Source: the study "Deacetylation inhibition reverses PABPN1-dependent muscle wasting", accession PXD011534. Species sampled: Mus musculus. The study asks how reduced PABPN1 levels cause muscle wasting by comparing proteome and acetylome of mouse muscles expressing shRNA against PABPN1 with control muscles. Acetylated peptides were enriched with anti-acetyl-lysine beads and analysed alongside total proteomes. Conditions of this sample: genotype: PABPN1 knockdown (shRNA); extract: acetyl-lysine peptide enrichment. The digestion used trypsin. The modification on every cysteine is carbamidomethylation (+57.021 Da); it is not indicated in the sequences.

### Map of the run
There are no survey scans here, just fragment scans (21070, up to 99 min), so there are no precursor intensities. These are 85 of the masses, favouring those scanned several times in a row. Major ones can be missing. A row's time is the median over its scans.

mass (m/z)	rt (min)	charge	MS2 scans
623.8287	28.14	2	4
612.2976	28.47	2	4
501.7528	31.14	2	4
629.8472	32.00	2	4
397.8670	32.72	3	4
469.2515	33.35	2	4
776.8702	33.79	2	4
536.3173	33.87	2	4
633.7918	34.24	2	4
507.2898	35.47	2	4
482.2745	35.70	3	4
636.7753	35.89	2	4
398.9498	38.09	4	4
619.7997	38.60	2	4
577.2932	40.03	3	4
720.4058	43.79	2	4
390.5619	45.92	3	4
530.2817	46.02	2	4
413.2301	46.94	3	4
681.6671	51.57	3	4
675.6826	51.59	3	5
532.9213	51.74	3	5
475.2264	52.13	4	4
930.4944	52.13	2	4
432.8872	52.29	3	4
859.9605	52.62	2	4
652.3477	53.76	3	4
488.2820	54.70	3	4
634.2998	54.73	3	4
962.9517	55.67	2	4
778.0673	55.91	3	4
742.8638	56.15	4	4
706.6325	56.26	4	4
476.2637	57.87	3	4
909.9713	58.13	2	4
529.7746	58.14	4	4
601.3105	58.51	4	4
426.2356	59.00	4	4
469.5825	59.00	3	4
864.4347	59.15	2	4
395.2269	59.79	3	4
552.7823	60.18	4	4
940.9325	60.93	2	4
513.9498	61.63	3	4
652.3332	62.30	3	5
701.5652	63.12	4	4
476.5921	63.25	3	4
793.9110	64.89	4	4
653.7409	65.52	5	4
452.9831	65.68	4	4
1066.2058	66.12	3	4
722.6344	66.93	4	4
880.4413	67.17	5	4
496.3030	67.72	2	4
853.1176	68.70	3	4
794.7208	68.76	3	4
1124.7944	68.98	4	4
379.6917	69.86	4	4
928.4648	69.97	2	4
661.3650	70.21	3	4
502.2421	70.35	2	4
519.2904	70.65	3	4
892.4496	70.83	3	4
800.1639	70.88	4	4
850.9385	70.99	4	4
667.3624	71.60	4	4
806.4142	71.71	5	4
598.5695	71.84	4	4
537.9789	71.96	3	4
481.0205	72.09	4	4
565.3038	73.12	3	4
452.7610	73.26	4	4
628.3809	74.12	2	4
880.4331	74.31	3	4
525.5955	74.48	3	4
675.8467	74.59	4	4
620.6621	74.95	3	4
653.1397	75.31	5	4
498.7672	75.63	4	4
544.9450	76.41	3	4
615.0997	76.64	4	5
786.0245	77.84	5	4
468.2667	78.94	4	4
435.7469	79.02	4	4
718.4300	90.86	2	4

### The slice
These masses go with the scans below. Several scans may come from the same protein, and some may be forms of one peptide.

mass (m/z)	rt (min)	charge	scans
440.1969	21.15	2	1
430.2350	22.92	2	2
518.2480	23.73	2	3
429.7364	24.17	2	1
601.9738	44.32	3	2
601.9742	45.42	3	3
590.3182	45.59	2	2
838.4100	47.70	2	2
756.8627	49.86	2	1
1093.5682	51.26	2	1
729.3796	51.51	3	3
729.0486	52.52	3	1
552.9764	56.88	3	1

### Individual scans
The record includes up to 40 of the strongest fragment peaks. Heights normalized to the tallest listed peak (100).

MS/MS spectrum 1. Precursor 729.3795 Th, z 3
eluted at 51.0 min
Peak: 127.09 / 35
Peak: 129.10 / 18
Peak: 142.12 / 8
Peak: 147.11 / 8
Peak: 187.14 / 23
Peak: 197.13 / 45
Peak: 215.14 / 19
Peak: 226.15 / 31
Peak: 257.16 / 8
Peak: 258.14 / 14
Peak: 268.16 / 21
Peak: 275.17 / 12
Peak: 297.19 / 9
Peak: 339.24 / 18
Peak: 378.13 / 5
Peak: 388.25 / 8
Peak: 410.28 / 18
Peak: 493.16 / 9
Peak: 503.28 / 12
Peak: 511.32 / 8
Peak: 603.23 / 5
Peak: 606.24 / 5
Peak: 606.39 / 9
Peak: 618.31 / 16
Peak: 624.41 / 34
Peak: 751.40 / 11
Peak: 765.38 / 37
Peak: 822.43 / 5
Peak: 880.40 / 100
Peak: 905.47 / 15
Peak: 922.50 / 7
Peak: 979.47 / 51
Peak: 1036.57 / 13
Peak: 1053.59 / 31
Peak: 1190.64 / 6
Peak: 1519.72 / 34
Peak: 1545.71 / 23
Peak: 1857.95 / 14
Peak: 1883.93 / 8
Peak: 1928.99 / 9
Sequences that fit:
1. LTAPKIPEGEK[Acetyl]VDFDDIQK as its M+1 isotope | 99%
Protein: Troponin T, fast skeletal muscle (Tnnt3, Q9QZ47)
Peak annotations: {"147.11": "y1", "275.17": "y2", "388.25": "y3", "503.28": "y4", "618.31": "y5", "765.38": "y6", "880.40": "y7", "979.47": "y8", "215.14": "b2", "511.32": "b5", "624.41": "b6", "1036.57": "b10", "129.10": "y1-18", "257.16": "y2-18", "258.14": "y2-17", "197.13": "b2-18", "268.16": "b3-18", "606.39": "b6-18", "187.14": "a2", "226.15": "internal PK", "297.19": "internal APK", "339.24": "internal PKI", "378.13": "internal DFD", "410.28": "internal APKI", "493.16": "internal DFDD"}

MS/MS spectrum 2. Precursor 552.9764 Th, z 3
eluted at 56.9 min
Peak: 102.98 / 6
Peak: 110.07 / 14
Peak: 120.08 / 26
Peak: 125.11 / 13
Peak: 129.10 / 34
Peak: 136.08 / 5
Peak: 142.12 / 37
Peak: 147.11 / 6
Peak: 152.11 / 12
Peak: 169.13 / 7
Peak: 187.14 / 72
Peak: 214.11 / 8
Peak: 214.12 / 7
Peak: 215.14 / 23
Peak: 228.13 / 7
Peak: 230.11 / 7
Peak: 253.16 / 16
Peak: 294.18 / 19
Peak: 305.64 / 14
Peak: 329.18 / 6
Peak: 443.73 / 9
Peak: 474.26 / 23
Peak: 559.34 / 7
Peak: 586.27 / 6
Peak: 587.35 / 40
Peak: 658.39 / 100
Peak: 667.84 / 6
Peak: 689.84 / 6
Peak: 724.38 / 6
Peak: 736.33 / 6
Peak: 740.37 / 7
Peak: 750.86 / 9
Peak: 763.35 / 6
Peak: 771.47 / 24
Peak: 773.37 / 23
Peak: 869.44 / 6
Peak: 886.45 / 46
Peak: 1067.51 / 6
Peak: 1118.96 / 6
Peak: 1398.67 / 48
Sequences that fit:
1. KKEEEELIALK[Acetyl]ER | 99%
Protein: Troponin T, fast skeletal muscle (Tnnt3, Q9QZ47)
Peak annotations: {"474.26": "y3", "587.35": "y4", "294.18": "y4(2+)", "658.39": "y5", "771.47": "y6", "129.10": "b2(2+)", "773.37": "b6", "886.45": "b7", "443.73": "b7(2+)"}

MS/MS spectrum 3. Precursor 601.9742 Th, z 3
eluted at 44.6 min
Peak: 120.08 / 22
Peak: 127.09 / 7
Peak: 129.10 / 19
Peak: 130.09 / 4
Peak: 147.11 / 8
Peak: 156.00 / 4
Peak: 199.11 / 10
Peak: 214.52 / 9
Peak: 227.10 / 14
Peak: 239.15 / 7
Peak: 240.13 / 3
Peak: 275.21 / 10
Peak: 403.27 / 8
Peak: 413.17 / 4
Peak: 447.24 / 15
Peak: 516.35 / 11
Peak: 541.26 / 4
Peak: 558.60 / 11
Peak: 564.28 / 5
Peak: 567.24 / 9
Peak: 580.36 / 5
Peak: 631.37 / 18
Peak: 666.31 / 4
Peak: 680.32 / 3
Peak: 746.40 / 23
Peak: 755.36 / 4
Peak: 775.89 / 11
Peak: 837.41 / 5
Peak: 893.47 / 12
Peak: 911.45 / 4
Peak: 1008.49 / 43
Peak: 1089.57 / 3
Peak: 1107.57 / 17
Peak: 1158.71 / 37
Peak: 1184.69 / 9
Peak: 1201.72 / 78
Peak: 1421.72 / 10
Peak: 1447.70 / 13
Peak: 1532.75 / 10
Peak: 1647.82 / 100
Sequences that fit:
1. IPEGEK[Acetyl]VDFDDIQKK as its M+1 isotope | 90%
2. [Acetyl]-IPEGEKVDFDDIQKK as its M+1 isotope | 10%
The doubt is over which residue is modified.
Protein: Troponin T, fast skeletal muscle (Tnnt3, Q9QZ47)
Peak annotations (first sequence): {"147.11": "y1", "275.21": "y2", "403.27": "y3", "516.35": "y4", "631.37": "y5", "746.40": "y6", "893.47": "y7", "447.24": "y7(2+)", "1008.49": "y8", "1107.57": "y9", "129.10": "y1-18", "130.09": "y1-17", "1089.57": "y9-18", "413.17": "internal PEGE", "120.08": "imm F"}

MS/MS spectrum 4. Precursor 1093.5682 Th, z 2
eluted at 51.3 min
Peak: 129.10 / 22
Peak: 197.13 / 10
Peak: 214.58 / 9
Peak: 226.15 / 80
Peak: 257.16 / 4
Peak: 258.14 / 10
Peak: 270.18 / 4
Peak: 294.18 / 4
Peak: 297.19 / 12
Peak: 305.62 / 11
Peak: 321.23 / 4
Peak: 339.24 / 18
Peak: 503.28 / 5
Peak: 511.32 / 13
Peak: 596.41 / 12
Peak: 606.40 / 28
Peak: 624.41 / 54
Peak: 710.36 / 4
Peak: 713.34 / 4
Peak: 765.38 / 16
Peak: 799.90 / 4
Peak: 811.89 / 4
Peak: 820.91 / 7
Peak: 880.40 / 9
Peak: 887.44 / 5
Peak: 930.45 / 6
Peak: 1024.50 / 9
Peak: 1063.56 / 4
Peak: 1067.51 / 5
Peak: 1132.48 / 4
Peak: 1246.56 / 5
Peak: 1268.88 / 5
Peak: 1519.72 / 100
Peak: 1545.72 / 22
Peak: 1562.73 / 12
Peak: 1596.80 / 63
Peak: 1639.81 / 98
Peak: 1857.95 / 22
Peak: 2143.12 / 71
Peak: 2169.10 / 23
Sequences that fit:
1. LTAPKIPEGEK[Acetyl]VDFDDIQK as its M+1 isotope | 90%
Protein: Troponin T, fast skeletal muscle (Tnnt3, Q9QZ47)
Peak annotations: {"503.28": "y4", "765.38": "y6", "880.40": "y7", "511.32": "b5", "624.41": "b6", "129.10": "y1-18", "257.16": "y2-18", "258.14": "y2-17", "197.13": "b2-18", "606.40": "b6-18", "596.41": "a6"}

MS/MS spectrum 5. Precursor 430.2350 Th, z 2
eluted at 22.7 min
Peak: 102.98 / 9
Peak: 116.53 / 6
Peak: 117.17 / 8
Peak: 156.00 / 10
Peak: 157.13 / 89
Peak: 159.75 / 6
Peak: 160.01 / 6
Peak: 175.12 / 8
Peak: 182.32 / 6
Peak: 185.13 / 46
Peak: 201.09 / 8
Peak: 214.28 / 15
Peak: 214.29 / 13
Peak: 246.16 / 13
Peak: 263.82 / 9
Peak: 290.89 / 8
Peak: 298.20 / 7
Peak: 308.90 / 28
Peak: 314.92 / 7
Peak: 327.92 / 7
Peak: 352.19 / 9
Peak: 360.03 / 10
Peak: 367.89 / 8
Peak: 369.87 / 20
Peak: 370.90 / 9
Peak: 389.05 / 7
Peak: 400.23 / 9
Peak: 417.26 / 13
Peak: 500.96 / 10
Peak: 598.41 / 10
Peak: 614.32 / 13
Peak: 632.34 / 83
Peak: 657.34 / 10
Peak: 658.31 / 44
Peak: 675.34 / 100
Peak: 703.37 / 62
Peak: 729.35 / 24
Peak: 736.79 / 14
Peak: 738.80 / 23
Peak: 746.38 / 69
Sequences that fit:
1. LAEEK[Carbamyl]AR | 90%
Protein: Troponin T, fast skeletal muscle (Tnnt3, Q9QZ47) (or a close relative)
Peak annotations: {"175.12": "y1", "246.16": "y2", "417.26": "y3", "675.34": "y5", "746.38": "y6", "185.13": "b2", "400.23": "y3-17", "658.31": "y5-17", "729.35": "y6-17", "157.13": "a2", "201.09": "internal AE"}

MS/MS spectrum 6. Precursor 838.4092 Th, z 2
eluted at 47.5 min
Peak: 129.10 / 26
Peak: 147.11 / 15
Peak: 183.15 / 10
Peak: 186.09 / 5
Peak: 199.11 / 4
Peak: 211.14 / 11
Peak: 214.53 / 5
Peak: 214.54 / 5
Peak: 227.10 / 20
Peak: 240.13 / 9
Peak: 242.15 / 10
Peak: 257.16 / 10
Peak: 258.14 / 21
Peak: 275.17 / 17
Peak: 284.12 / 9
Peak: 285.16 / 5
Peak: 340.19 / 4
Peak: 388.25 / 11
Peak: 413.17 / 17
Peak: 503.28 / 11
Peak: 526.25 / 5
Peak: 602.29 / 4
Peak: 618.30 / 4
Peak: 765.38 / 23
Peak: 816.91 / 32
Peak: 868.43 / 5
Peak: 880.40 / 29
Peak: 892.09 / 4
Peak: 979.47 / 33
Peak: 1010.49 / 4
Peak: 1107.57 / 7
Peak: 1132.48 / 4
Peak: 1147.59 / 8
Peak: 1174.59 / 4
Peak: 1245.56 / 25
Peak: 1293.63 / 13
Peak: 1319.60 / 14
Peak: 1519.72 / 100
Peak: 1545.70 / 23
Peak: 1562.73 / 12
Sequences that fit:
1. IPEGEK[Acetyl]VDFDDIQK as its M+1 isotope | 99%
Protein: Troponin T, fast skeletal muscle (Tnnt3, Q9QZ47)
Peak annotations: {"147.11": "y1", "275.17": "y2", "388.25": "y3", "503.28": "y4", "765.38": "y6", "880.40": "y7", "979.47": "y8", "211.14": "b2", "340.19": "b3", "526.25": "b5", "129.10": "y1-18", "257.16": "y2-18", "258.14": "y2-17", "183.15": "a2", "284.12": "internal PEG", "413.17": "internal PEGE"}

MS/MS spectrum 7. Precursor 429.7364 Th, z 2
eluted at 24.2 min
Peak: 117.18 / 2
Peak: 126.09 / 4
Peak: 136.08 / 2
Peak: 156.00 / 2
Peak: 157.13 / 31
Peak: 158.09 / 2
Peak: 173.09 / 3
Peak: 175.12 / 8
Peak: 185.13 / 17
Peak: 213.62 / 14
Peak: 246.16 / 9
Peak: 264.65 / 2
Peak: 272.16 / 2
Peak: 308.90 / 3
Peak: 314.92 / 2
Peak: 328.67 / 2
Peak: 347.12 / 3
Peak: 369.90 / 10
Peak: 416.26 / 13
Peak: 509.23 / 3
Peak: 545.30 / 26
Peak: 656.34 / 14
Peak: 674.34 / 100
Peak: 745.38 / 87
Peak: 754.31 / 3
Against scan 5, this peptide measures about 1.00 Da lighter. The peaks in common include scan 5's b2, y1 and y2. Moved by the same mass: scan 5's y3 to 416.26, y5 to 674.34, y6 to 745.38.
Sequences that fit:
1. LAEEK[Acetyl]AR | 99%
Protein: Troponin T, fast skeletal muscle (Tnnt3, Q9QZ47) (or a close relative)
Peak annotations: {"175.12": "y1", "246.16": "y2", "416.26": "y3", "545.30": "y4", "674.34": "y5", "745.38": "y6", "185.13": "b2", "158.09": "y1-17", "656.34": "y5-18", "328.67": "y5-18(2+)", "157.13": "a2", "126.09": "imm K(ac)-17"}

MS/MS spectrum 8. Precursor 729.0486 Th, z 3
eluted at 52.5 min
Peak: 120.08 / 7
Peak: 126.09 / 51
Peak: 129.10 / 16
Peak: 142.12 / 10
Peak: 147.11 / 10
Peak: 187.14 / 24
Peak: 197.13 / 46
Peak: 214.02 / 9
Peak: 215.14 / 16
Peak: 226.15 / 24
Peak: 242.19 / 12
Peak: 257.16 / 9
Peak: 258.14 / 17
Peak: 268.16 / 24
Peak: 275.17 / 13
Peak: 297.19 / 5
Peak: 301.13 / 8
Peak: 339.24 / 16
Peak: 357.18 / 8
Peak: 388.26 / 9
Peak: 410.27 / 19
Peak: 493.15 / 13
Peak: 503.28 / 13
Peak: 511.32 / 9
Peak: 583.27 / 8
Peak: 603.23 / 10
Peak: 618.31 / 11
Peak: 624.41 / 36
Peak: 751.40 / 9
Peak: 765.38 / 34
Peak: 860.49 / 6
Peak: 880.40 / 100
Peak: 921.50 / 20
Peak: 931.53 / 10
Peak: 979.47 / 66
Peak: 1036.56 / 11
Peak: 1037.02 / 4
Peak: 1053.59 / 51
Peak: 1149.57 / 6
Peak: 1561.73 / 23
Sequences that fit:
1. LTAPKIPEGEK[Acetyl]VDFDDIQK | 99%
Protein: Troponin T, fast skeletal muscle (Tnnt3, Q9QZ47)
Peak annotations: {"147.11": "y1", "275.17": "y2", "388.26": "y3", "503.28": "y4", "618.31": "y5", "765.38": "y6", "880.40": "y7", "979.47": "y8", "1149.57": "y9", "1561.73": "y13", "215.14": "b2", "511.32": "b5", "624.41": "b6", "1036.56": "b10", "129.10": "y1-18", "257.16": "y2-18", "258.14": "y2-17", "197.13": "b2-18", "268.16": "b3-18", "187.14": "a2", "226.15": "internal PK", "242.19": "internal KI", "297.19": "internal APK", "339.24": "internal PKI", "357.18": "internal GEK[Acetyl]", "410.27": "internal APKI", "493.15": "internal DFDD", "583.27": "internal PEGEK[Acetyl]", "120.08": "imm F", "126.09": "imm K(ac)-17"}

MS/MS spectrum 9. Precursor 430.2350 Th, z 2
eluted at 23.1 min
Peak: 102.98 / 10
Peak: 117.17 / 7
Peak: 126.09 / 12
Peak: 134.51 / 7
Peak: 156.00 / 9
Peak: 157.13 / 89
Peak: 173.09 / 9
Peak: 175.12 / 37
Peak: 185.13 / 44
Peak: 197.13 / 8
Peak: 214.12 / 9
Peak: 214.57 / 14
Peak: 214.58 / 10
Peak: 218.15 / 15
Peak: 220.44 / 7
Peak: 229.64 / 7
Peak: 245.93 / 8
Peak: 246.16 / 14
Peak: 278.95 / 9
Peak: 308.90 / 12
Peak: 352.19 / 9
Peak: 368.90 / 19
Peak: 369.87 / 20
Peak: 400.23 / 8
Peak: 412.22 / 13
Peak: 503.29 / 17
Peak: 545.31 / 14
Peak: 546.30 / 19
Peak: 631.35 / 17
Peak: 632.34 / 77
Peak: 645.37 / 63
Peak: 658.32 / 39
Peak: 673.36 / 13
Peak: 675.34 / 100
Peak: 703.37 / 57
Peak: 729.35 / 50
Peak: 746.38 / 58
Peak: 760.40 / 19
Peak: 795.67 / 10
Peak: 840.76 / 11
Same precursor as scan 5 and at about the same time. Recurring here: that scan's b2, y1, y2, y5 and y6.
Sequences that fit:
1. LAEEK[Carbamyl]AR | 90%
Protein: Troponin T, fast skeletal muscle (Tnnt3, Q9QZ47) (or a close relative)
Peak annotations: {"175.12": "y1", "246.16": "y2", "546.30": "y4", "675.34": "y5", "746.38": "y6", "185.13": "b2", "400.23": "y3-17", "658.32": "y5-17", "729.35": "y6-17", "157.13": "a2"}

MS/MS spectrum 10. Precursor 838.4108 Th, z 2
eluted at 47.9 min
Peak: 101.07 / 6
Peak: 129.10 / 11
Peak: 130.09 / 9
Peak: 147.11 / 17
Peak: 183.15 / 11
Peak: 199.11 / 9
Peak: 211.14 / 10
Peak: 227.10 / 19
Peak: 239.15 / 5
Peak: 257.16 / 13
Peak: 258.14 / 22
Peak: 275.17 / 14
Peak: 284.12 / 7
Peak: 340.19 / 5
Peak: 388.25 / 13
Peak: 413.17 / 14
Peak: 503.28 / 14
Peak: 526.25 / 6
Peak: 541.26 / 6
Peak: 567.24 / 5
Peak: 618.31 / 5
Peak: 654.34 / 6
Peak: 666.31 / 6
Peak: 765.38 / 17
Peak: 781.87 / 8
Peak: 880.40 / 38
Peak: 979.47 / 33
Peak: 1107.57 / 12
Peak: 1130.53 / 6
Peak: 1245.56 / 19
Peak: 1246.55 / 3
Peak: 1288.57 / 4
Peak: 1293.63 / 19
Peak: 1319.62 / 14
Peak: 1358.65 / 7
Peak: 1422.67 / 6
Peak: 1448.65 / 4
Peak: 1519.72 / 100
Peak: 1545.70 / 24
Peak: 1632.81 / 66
Against scan 8, this peptide measures about 509.32 Da lighter. Recurring here: scan 8's y1, y2, y3, y4, y5, y6, y7 and y8.
Sequences that fit:
1. IPEGEK[Carbamyl]VDFDDIQK | 65%
2. [Carbamyl]-IPEGEKVDFDDIQK | 20%
The doubt is over which residue is modified.
Protein: Troponin T, fast skeletal muscle (Tnnt3, Q9QZ47)
Peak annotations (first sequence): {"147.11": "y1", "275.17": "y2", "388.25": "y3", "503.28": "y4", "618.31": "y5", "765.38": "y6", "880.40": "y7", "979.47": "y8", "781.87": "y13(2+)", "211.14": "b2", "340.19": "b3", "526.25": "b5", "1288.57": "b11", "129.10": "y1-18", "130.09": "y1-17", "257.16": "y2-18", "258.14": "y2-17", "1319.62": "y11-17", "1448.65": "y12-17", "1545.70": "y13-17", "183.15": "a2", "199.11": "internal PE-28", "227.10": "internal PE", "284.12": "internal PEG", "413.17": "internal PEGE", "101.07": "imm Q"}

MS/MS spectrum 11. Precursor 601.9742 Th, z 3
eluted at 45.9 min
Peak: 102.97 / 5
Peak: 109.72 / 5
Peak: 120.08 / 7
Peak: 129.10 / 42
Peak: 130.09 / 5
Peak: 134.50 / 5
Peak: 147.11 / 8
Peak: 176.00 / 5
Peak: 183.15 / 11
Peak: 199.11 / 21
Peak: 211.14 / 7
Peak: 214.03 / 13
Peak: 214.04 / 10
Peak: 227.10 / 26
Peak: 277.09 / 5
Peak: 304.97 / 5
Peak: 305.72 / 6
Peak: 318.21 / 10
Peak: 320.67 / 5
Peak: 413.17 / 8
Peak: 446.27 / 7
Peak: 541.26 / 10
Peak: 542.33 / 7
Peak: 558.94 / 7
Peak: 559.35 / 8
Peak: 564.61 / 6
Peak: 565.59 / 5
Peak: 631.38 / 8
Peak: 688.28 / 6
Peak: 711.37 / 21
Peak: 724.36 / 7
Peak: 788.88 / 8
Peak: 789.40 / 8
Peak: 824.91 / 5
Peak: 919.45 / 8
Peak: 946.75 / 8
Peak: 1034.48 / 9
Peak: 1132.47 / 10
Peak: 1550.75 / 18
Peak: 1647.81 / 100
Sequences that fit:
1. IPEGEKVDFDDIQK[Carbamyl]K | 40%
2. something unlisted | 60%
Protein: Troponin T, fast skeletal muscle (Tnnt3, Q9QZ47), if the peptide is right
Peak annotations: {"147.11": "y1", "318.21": "y2", "446.27": "y3", "559.35": "y4", "789.40": "y6", "211.14": "b2", "129.10": "y1-18", "130.09": "y1-17", "542.33": "y4-17", "919.45": "y7-17", "1034.48": "y8-17", "788.88": "y13-17(2+)", "183.15": "a2", "413.17": "internal PEGE", "541.26": "internal PEGEK", "120.08": "imm F"}

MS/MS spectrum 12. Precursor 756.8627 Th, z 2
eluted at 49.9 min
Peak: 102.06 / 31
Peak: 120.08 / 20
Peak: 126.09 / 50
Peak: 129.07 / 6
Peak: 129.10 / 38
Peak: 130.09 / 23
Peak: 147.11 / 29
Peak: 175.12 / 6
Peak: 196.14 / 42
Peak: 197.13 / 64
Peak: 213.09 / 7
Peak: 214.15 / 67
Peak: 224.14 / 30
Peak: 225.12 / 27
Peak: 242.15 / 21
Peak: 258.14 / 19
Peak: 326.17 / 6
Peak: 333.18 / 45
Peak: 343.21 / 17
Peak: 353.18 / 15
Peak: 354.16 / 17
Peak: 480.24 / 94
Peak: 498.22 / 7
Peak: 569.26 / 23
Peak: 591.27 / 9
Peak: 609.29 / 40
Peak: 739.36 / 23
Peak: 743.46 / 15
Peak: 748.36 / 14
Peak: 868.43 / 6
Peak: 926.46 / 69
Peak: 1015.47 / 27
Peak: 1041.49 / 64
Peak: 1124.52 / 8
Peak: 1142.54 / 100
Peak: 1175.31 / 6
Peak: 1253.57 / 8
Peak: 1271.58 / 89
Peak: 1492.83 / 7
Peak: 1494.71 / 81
Sequences that fit:
1. QLETDK[Acetyl]FEFGEK | 99%
Protein: Troponin T, fast skeletal muscle (Tnnt3, Q9QZ47)
Peak annotations: {"147.11": "y1", "333.18": "y3", "480.24": "y4", "609.29": "y5", "926.46": "y7", "1041.49": "y8", "1142.54": "y9", "1271.58": "y10", "242.15": "b2", "129.10": "y1-18", "130.09": "y1-17", "258.14": "y2-18", "591.27": "y5-18", "1124.52": "y9-18", "1253.57": "y10-18", "224.14": "b2-18", "225.12": "b2-17", "353.18": "b3-18", "354.16": "b3-17", "569.26": "b5-18", "739.36": "b6-18", "1015.47": "b8-18", "214.15": "a2", "102.06": "imm E", "120.08": "imm F", "126.09": "imm K(ac)-17"}

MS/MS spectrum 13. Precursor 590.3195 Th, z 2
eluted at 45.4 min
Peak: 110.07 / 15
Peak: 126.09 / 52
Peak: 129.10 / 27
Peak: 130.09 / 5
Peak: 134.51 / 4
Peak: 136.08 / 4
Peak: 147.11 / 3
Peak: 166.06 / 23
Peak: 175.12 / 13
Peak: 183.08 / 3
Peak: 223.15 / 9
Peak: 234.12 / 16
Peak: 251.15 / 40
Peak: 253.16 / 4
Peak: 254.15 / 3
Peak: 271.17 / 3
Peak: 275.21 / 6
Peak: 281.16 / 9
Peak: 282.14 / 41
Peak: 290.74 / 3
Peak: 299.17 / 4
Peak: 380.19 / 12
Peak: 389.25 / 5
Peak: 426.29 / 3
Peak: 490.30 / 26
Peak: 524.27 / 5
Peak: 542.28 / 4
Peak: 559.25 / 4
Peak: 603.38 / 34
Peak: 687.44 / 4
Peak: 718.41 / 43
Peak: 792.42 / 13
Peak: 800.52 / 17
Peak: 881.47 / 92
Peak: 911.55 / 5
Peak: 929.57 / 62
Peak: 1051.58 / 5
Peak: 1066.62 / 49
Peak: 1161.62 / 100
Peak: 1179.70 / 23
Sequences that fit:
1. QK[Acetyl]YDITTLR | 99%
Protein: Troponin T, fast skeletal muscle (Tnnt3, Q9QZ47)
Peak annotations: {"175.12": "y1", "389.25": "y3", "490.30": "y4", "603.38": "y5", "718.41": "y6", "881.47": "y7", "1051.58": "y8", "299.17": "b2", "281.16": "b2-18", "282.14": "b2-17", "559.25": "b4-18", "271.17": "a2", "126.09": "imm K(ac)-17", "136.08": "imm Y"}

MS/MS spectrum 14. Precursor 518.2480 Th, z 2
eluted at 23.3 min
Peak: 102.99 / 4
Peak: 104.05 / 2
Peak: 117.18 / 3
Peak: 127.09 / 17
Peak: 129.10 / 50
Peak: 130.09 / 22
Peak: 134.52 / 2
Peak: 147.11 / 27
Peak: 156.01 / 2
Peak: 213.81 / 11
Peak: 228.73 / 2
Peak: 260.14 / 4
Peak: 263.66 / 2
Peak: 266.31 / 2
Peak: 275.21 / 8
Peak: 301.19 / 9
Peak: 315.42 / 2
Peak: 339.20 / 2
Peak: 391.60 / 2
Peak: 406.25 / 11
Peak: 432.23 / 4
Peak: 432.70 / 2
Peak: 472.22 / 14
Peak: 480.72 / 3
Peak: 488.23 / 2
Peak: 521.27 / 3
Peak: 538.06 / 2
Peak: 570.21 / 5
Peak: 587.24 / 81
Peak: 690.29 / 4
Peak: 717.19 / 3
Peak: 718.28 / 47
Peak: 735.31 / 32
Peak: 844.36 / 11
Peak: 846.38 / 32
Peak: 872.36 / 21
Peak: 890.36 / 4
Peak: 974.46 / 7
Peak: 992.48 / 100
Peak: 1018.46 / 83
Sequences that fit:
1. RAEDDMK[Acetyl]K as its M+1 isotope | 75%
2. something unlisted | 25%
Protein: Troponin T, fast skeletal muscle (Tnnt3, Q9QZ47), if the peptide is right
Peak annotations: {"147.11": "y1", "472.22": "b4", "587.24": "b5", "718.28": "b6", "129.10": "y1-18", "130.09": "y1-17", "570.21": "b5-17", "690.29": "a6", "104.05": "imm M"}

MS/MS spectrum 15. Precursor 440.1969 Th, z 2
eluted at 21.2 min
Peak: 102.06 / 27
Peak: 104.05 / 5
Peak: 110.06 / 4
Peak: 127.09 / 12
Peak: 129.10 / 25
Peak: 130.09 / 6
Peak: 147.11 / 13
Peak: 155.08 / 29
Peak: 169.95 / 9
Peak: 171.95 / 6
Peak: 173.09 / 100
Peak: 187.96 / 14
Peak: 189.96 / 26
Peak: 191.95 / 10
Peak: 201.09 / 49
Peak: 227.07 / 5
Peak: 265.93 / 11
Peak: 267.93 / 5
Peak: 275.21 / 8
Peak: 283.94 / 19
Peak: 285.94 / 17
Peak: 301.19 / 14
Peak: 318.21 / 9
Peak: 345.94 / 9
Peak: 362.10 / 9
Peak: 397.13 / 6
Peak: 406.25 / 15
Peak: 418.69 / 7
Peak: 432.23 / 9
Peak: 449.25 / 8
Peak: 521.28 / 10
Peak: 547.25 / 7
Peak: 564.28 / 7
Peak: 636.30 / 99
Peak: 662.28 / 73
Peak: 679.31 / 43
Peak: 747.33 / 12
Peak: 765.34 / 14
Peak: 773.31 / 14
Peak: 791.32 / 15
Sequences that fit:
1. AEDDMK[Carbamyl]K | 85%
2. something unlisted | 15%
Protein: Troponin T, fast skeletal muscle (Tnnt3, Q9QZ47)
Peak annotations: {"147.11": "y1", "318.21": "y2", "449.25": "y3", "564.28": "y4", "679.31": "y5", "201.09": "b2", "129.10": "y1-18", "130.09": "y1-17", "301.19": "y2-17", "432.23": "y3-17", "547.25": "y4-17", "662.28": "y5-17", "791.32": "y6-17", "173.09": "a2", "362.10": "internal DDM", "102.06": "imm E", "104.05": "imm M"}

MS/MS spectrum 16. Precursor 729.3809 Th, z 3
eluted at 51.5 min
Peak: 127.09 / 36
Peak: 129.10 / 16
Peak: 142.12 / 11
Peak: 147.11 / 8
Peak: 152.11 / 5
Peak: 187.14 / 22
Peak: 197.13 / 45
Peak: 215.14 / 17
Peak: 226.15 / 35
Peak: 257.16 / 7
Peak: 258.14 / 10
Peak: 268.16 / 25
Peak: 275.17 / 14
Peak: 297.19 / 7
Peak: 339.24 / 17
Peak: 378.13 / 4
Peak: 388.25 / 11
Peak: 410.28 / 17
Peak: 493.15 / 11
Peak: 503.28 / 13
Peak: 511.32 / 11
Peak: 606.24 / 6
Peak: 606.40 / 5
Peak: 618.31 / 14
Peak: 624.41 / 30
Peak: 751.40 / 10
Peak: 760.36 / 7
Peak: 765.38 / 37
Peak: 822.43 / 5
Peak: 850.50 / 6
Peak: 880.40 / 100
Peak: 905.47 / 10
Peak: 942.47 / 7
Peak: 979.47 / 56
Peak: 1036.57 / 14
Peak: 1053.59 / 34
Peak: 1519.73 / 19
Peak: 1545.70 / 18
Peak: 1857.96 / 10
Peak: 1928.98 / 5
Relative to scan 8, this peptide measures about 1.00 Da heavier. The peaks in common include that scan's y1, y2, y3, y4, y5, y6, y7 and y8.
Sequences that fit:
1. LTAPKIPEGEK[Carbamyl]VDFDDIQK | 90%
Protein: Troponin T, fast skeletal muscle (Tnnt3, Q9QZ47)
Peak annotations: {"147.11": "y1", "275.17": "y2", "388.25": "y3", "503.28": "y4", "618.31": "y5", "765.38": "y6", "880.40": "y7", "979.47": "y8", "215.14": "b2", "511.32": "b5", "624.41": "b6", "850.50": "b8", "1036.57": "b10", "129.10": "y1-18", "257.16": "y2-18", "258.14": "y2-17", "1545.70": "y13-17", "942.47": "y16-17(2+)", "197.13": "b2-18", "268.16": "b3-18", "606.40": "b6-18", "187.14": "a2", "226.15": "internal PK", "297.19": "internal APK", "339.24": "internal PKI", "378.13": "internal DFD", "410.28": "internal APKI", "493.15": "internal DFDD"}

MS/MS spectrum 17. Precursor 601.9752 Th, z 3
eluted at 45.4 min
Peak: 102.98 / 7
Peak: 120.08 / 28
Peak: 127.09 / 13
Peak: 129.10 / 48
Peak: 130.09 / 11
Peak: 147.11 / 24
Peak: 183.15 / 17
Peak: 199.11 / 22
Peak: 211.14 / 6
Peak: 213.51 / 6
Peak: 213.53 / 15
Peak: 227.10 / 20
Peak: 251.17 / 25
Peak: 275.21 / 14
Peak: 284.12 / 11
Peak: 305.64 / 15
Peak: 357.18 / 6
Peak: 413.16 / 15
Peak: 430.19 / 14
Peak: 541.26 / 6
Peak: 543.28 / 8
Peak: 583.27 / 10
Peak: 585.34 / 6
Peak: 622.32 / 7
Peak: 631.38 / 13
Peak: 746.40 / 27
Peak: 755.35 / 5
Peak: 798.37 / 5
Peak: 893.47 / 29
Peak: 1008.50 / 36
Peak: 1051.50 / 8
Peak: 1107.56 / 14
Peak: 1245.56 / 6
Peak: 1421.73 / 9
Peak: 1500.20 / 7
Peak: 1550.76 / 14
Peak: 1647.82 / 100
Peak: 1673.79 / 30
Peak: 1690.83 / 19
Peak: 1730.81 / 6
Sequences that fit:
1. IPEGEK[Acetyl]VDFDDIQKK as its M+1 isotope | 99%
Protein: Troponin T, fast skeletal muscle (Tnnt3, Q9QZ47)
Peak annotations: {"147.11": "y1", "275.21": "y2", "631.38": "y5", "746.40": "y6", "893.47": "y7", "1008.50": "y8", "1107.56": "y9", "211.14": "b2", "129.10": "y1-18", "130.09": "y1-17", "183.15": "a2", "284.12": "internal PEG", "357.18": "internal GEK[Acetyl]", "413.16": "internal PEGE", "583.27": "internal PEGEK[Acetyl]", "120.08": "imm F"}

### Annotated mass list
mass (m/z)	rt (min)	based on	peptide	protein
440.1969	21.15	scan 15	AEDDMK[Carbamyl]K	Tnnt3
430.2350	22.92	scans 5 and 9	LAEEK[Carbamyl]AR	Tnnt3 (or a close relative)
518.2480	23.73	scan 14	RAEDDMK[Acetyl]K as its M+1 isotope (uncertain)	Tnnt3, if the peptide is right
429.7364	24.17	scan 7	LAEEK[Acetyl]AR	Tnnt3 (or a close relative)
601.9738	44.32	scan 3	IPEGEK[Acetyl]VDFDDIQKK as its M+1 isotope (site uncertain)	Tnnt3
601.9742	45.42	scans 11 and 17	IPEGEK[Acetyl]VDFDDIQKK as its M+1 isotope	Tnnt3
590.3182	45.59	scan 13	QK[Acetyl]YDITTLR	Tnnt3
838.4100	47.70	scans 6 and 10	IPEGEK[Acetyl]VDFDDIQK as its M+1 isotope	Tnnt3
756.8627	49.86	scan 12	QLETDK[Acetyl]FEFGEK	Tnnt3
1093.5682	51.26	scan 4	LTAPKIPEGEK[Acetyl]VDFDDIQK as its M+1 isotope	Tnnt3
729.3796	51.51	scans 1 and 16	LTAPKIPEGEK[Acetyl]VDFDDIQK as its M+1 isotope	Tnnt3
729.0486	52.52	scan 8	LTAPKIPEGEK[Acetyl]VDFDDIQK	Tnnt3
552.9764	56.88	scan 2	KKEEEELIALK[Acetyl]ER	Tnnt3

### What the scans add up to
- Scans 1, 2, 3, 4, 5, 6, 7, 8, 9, 10, 12, 13, 15, 16 and 17: 8 peptides of Troponin T, fast skeletal muscle (Tnnt3, Q9QZ47). These scans cover residues 57-76, 97-109, 135-141, 151-157, 223-234 and 238-246 of its 272 residues. 1 of the peptides could also come from a close relative. Scans 11 and 14 may belong here too.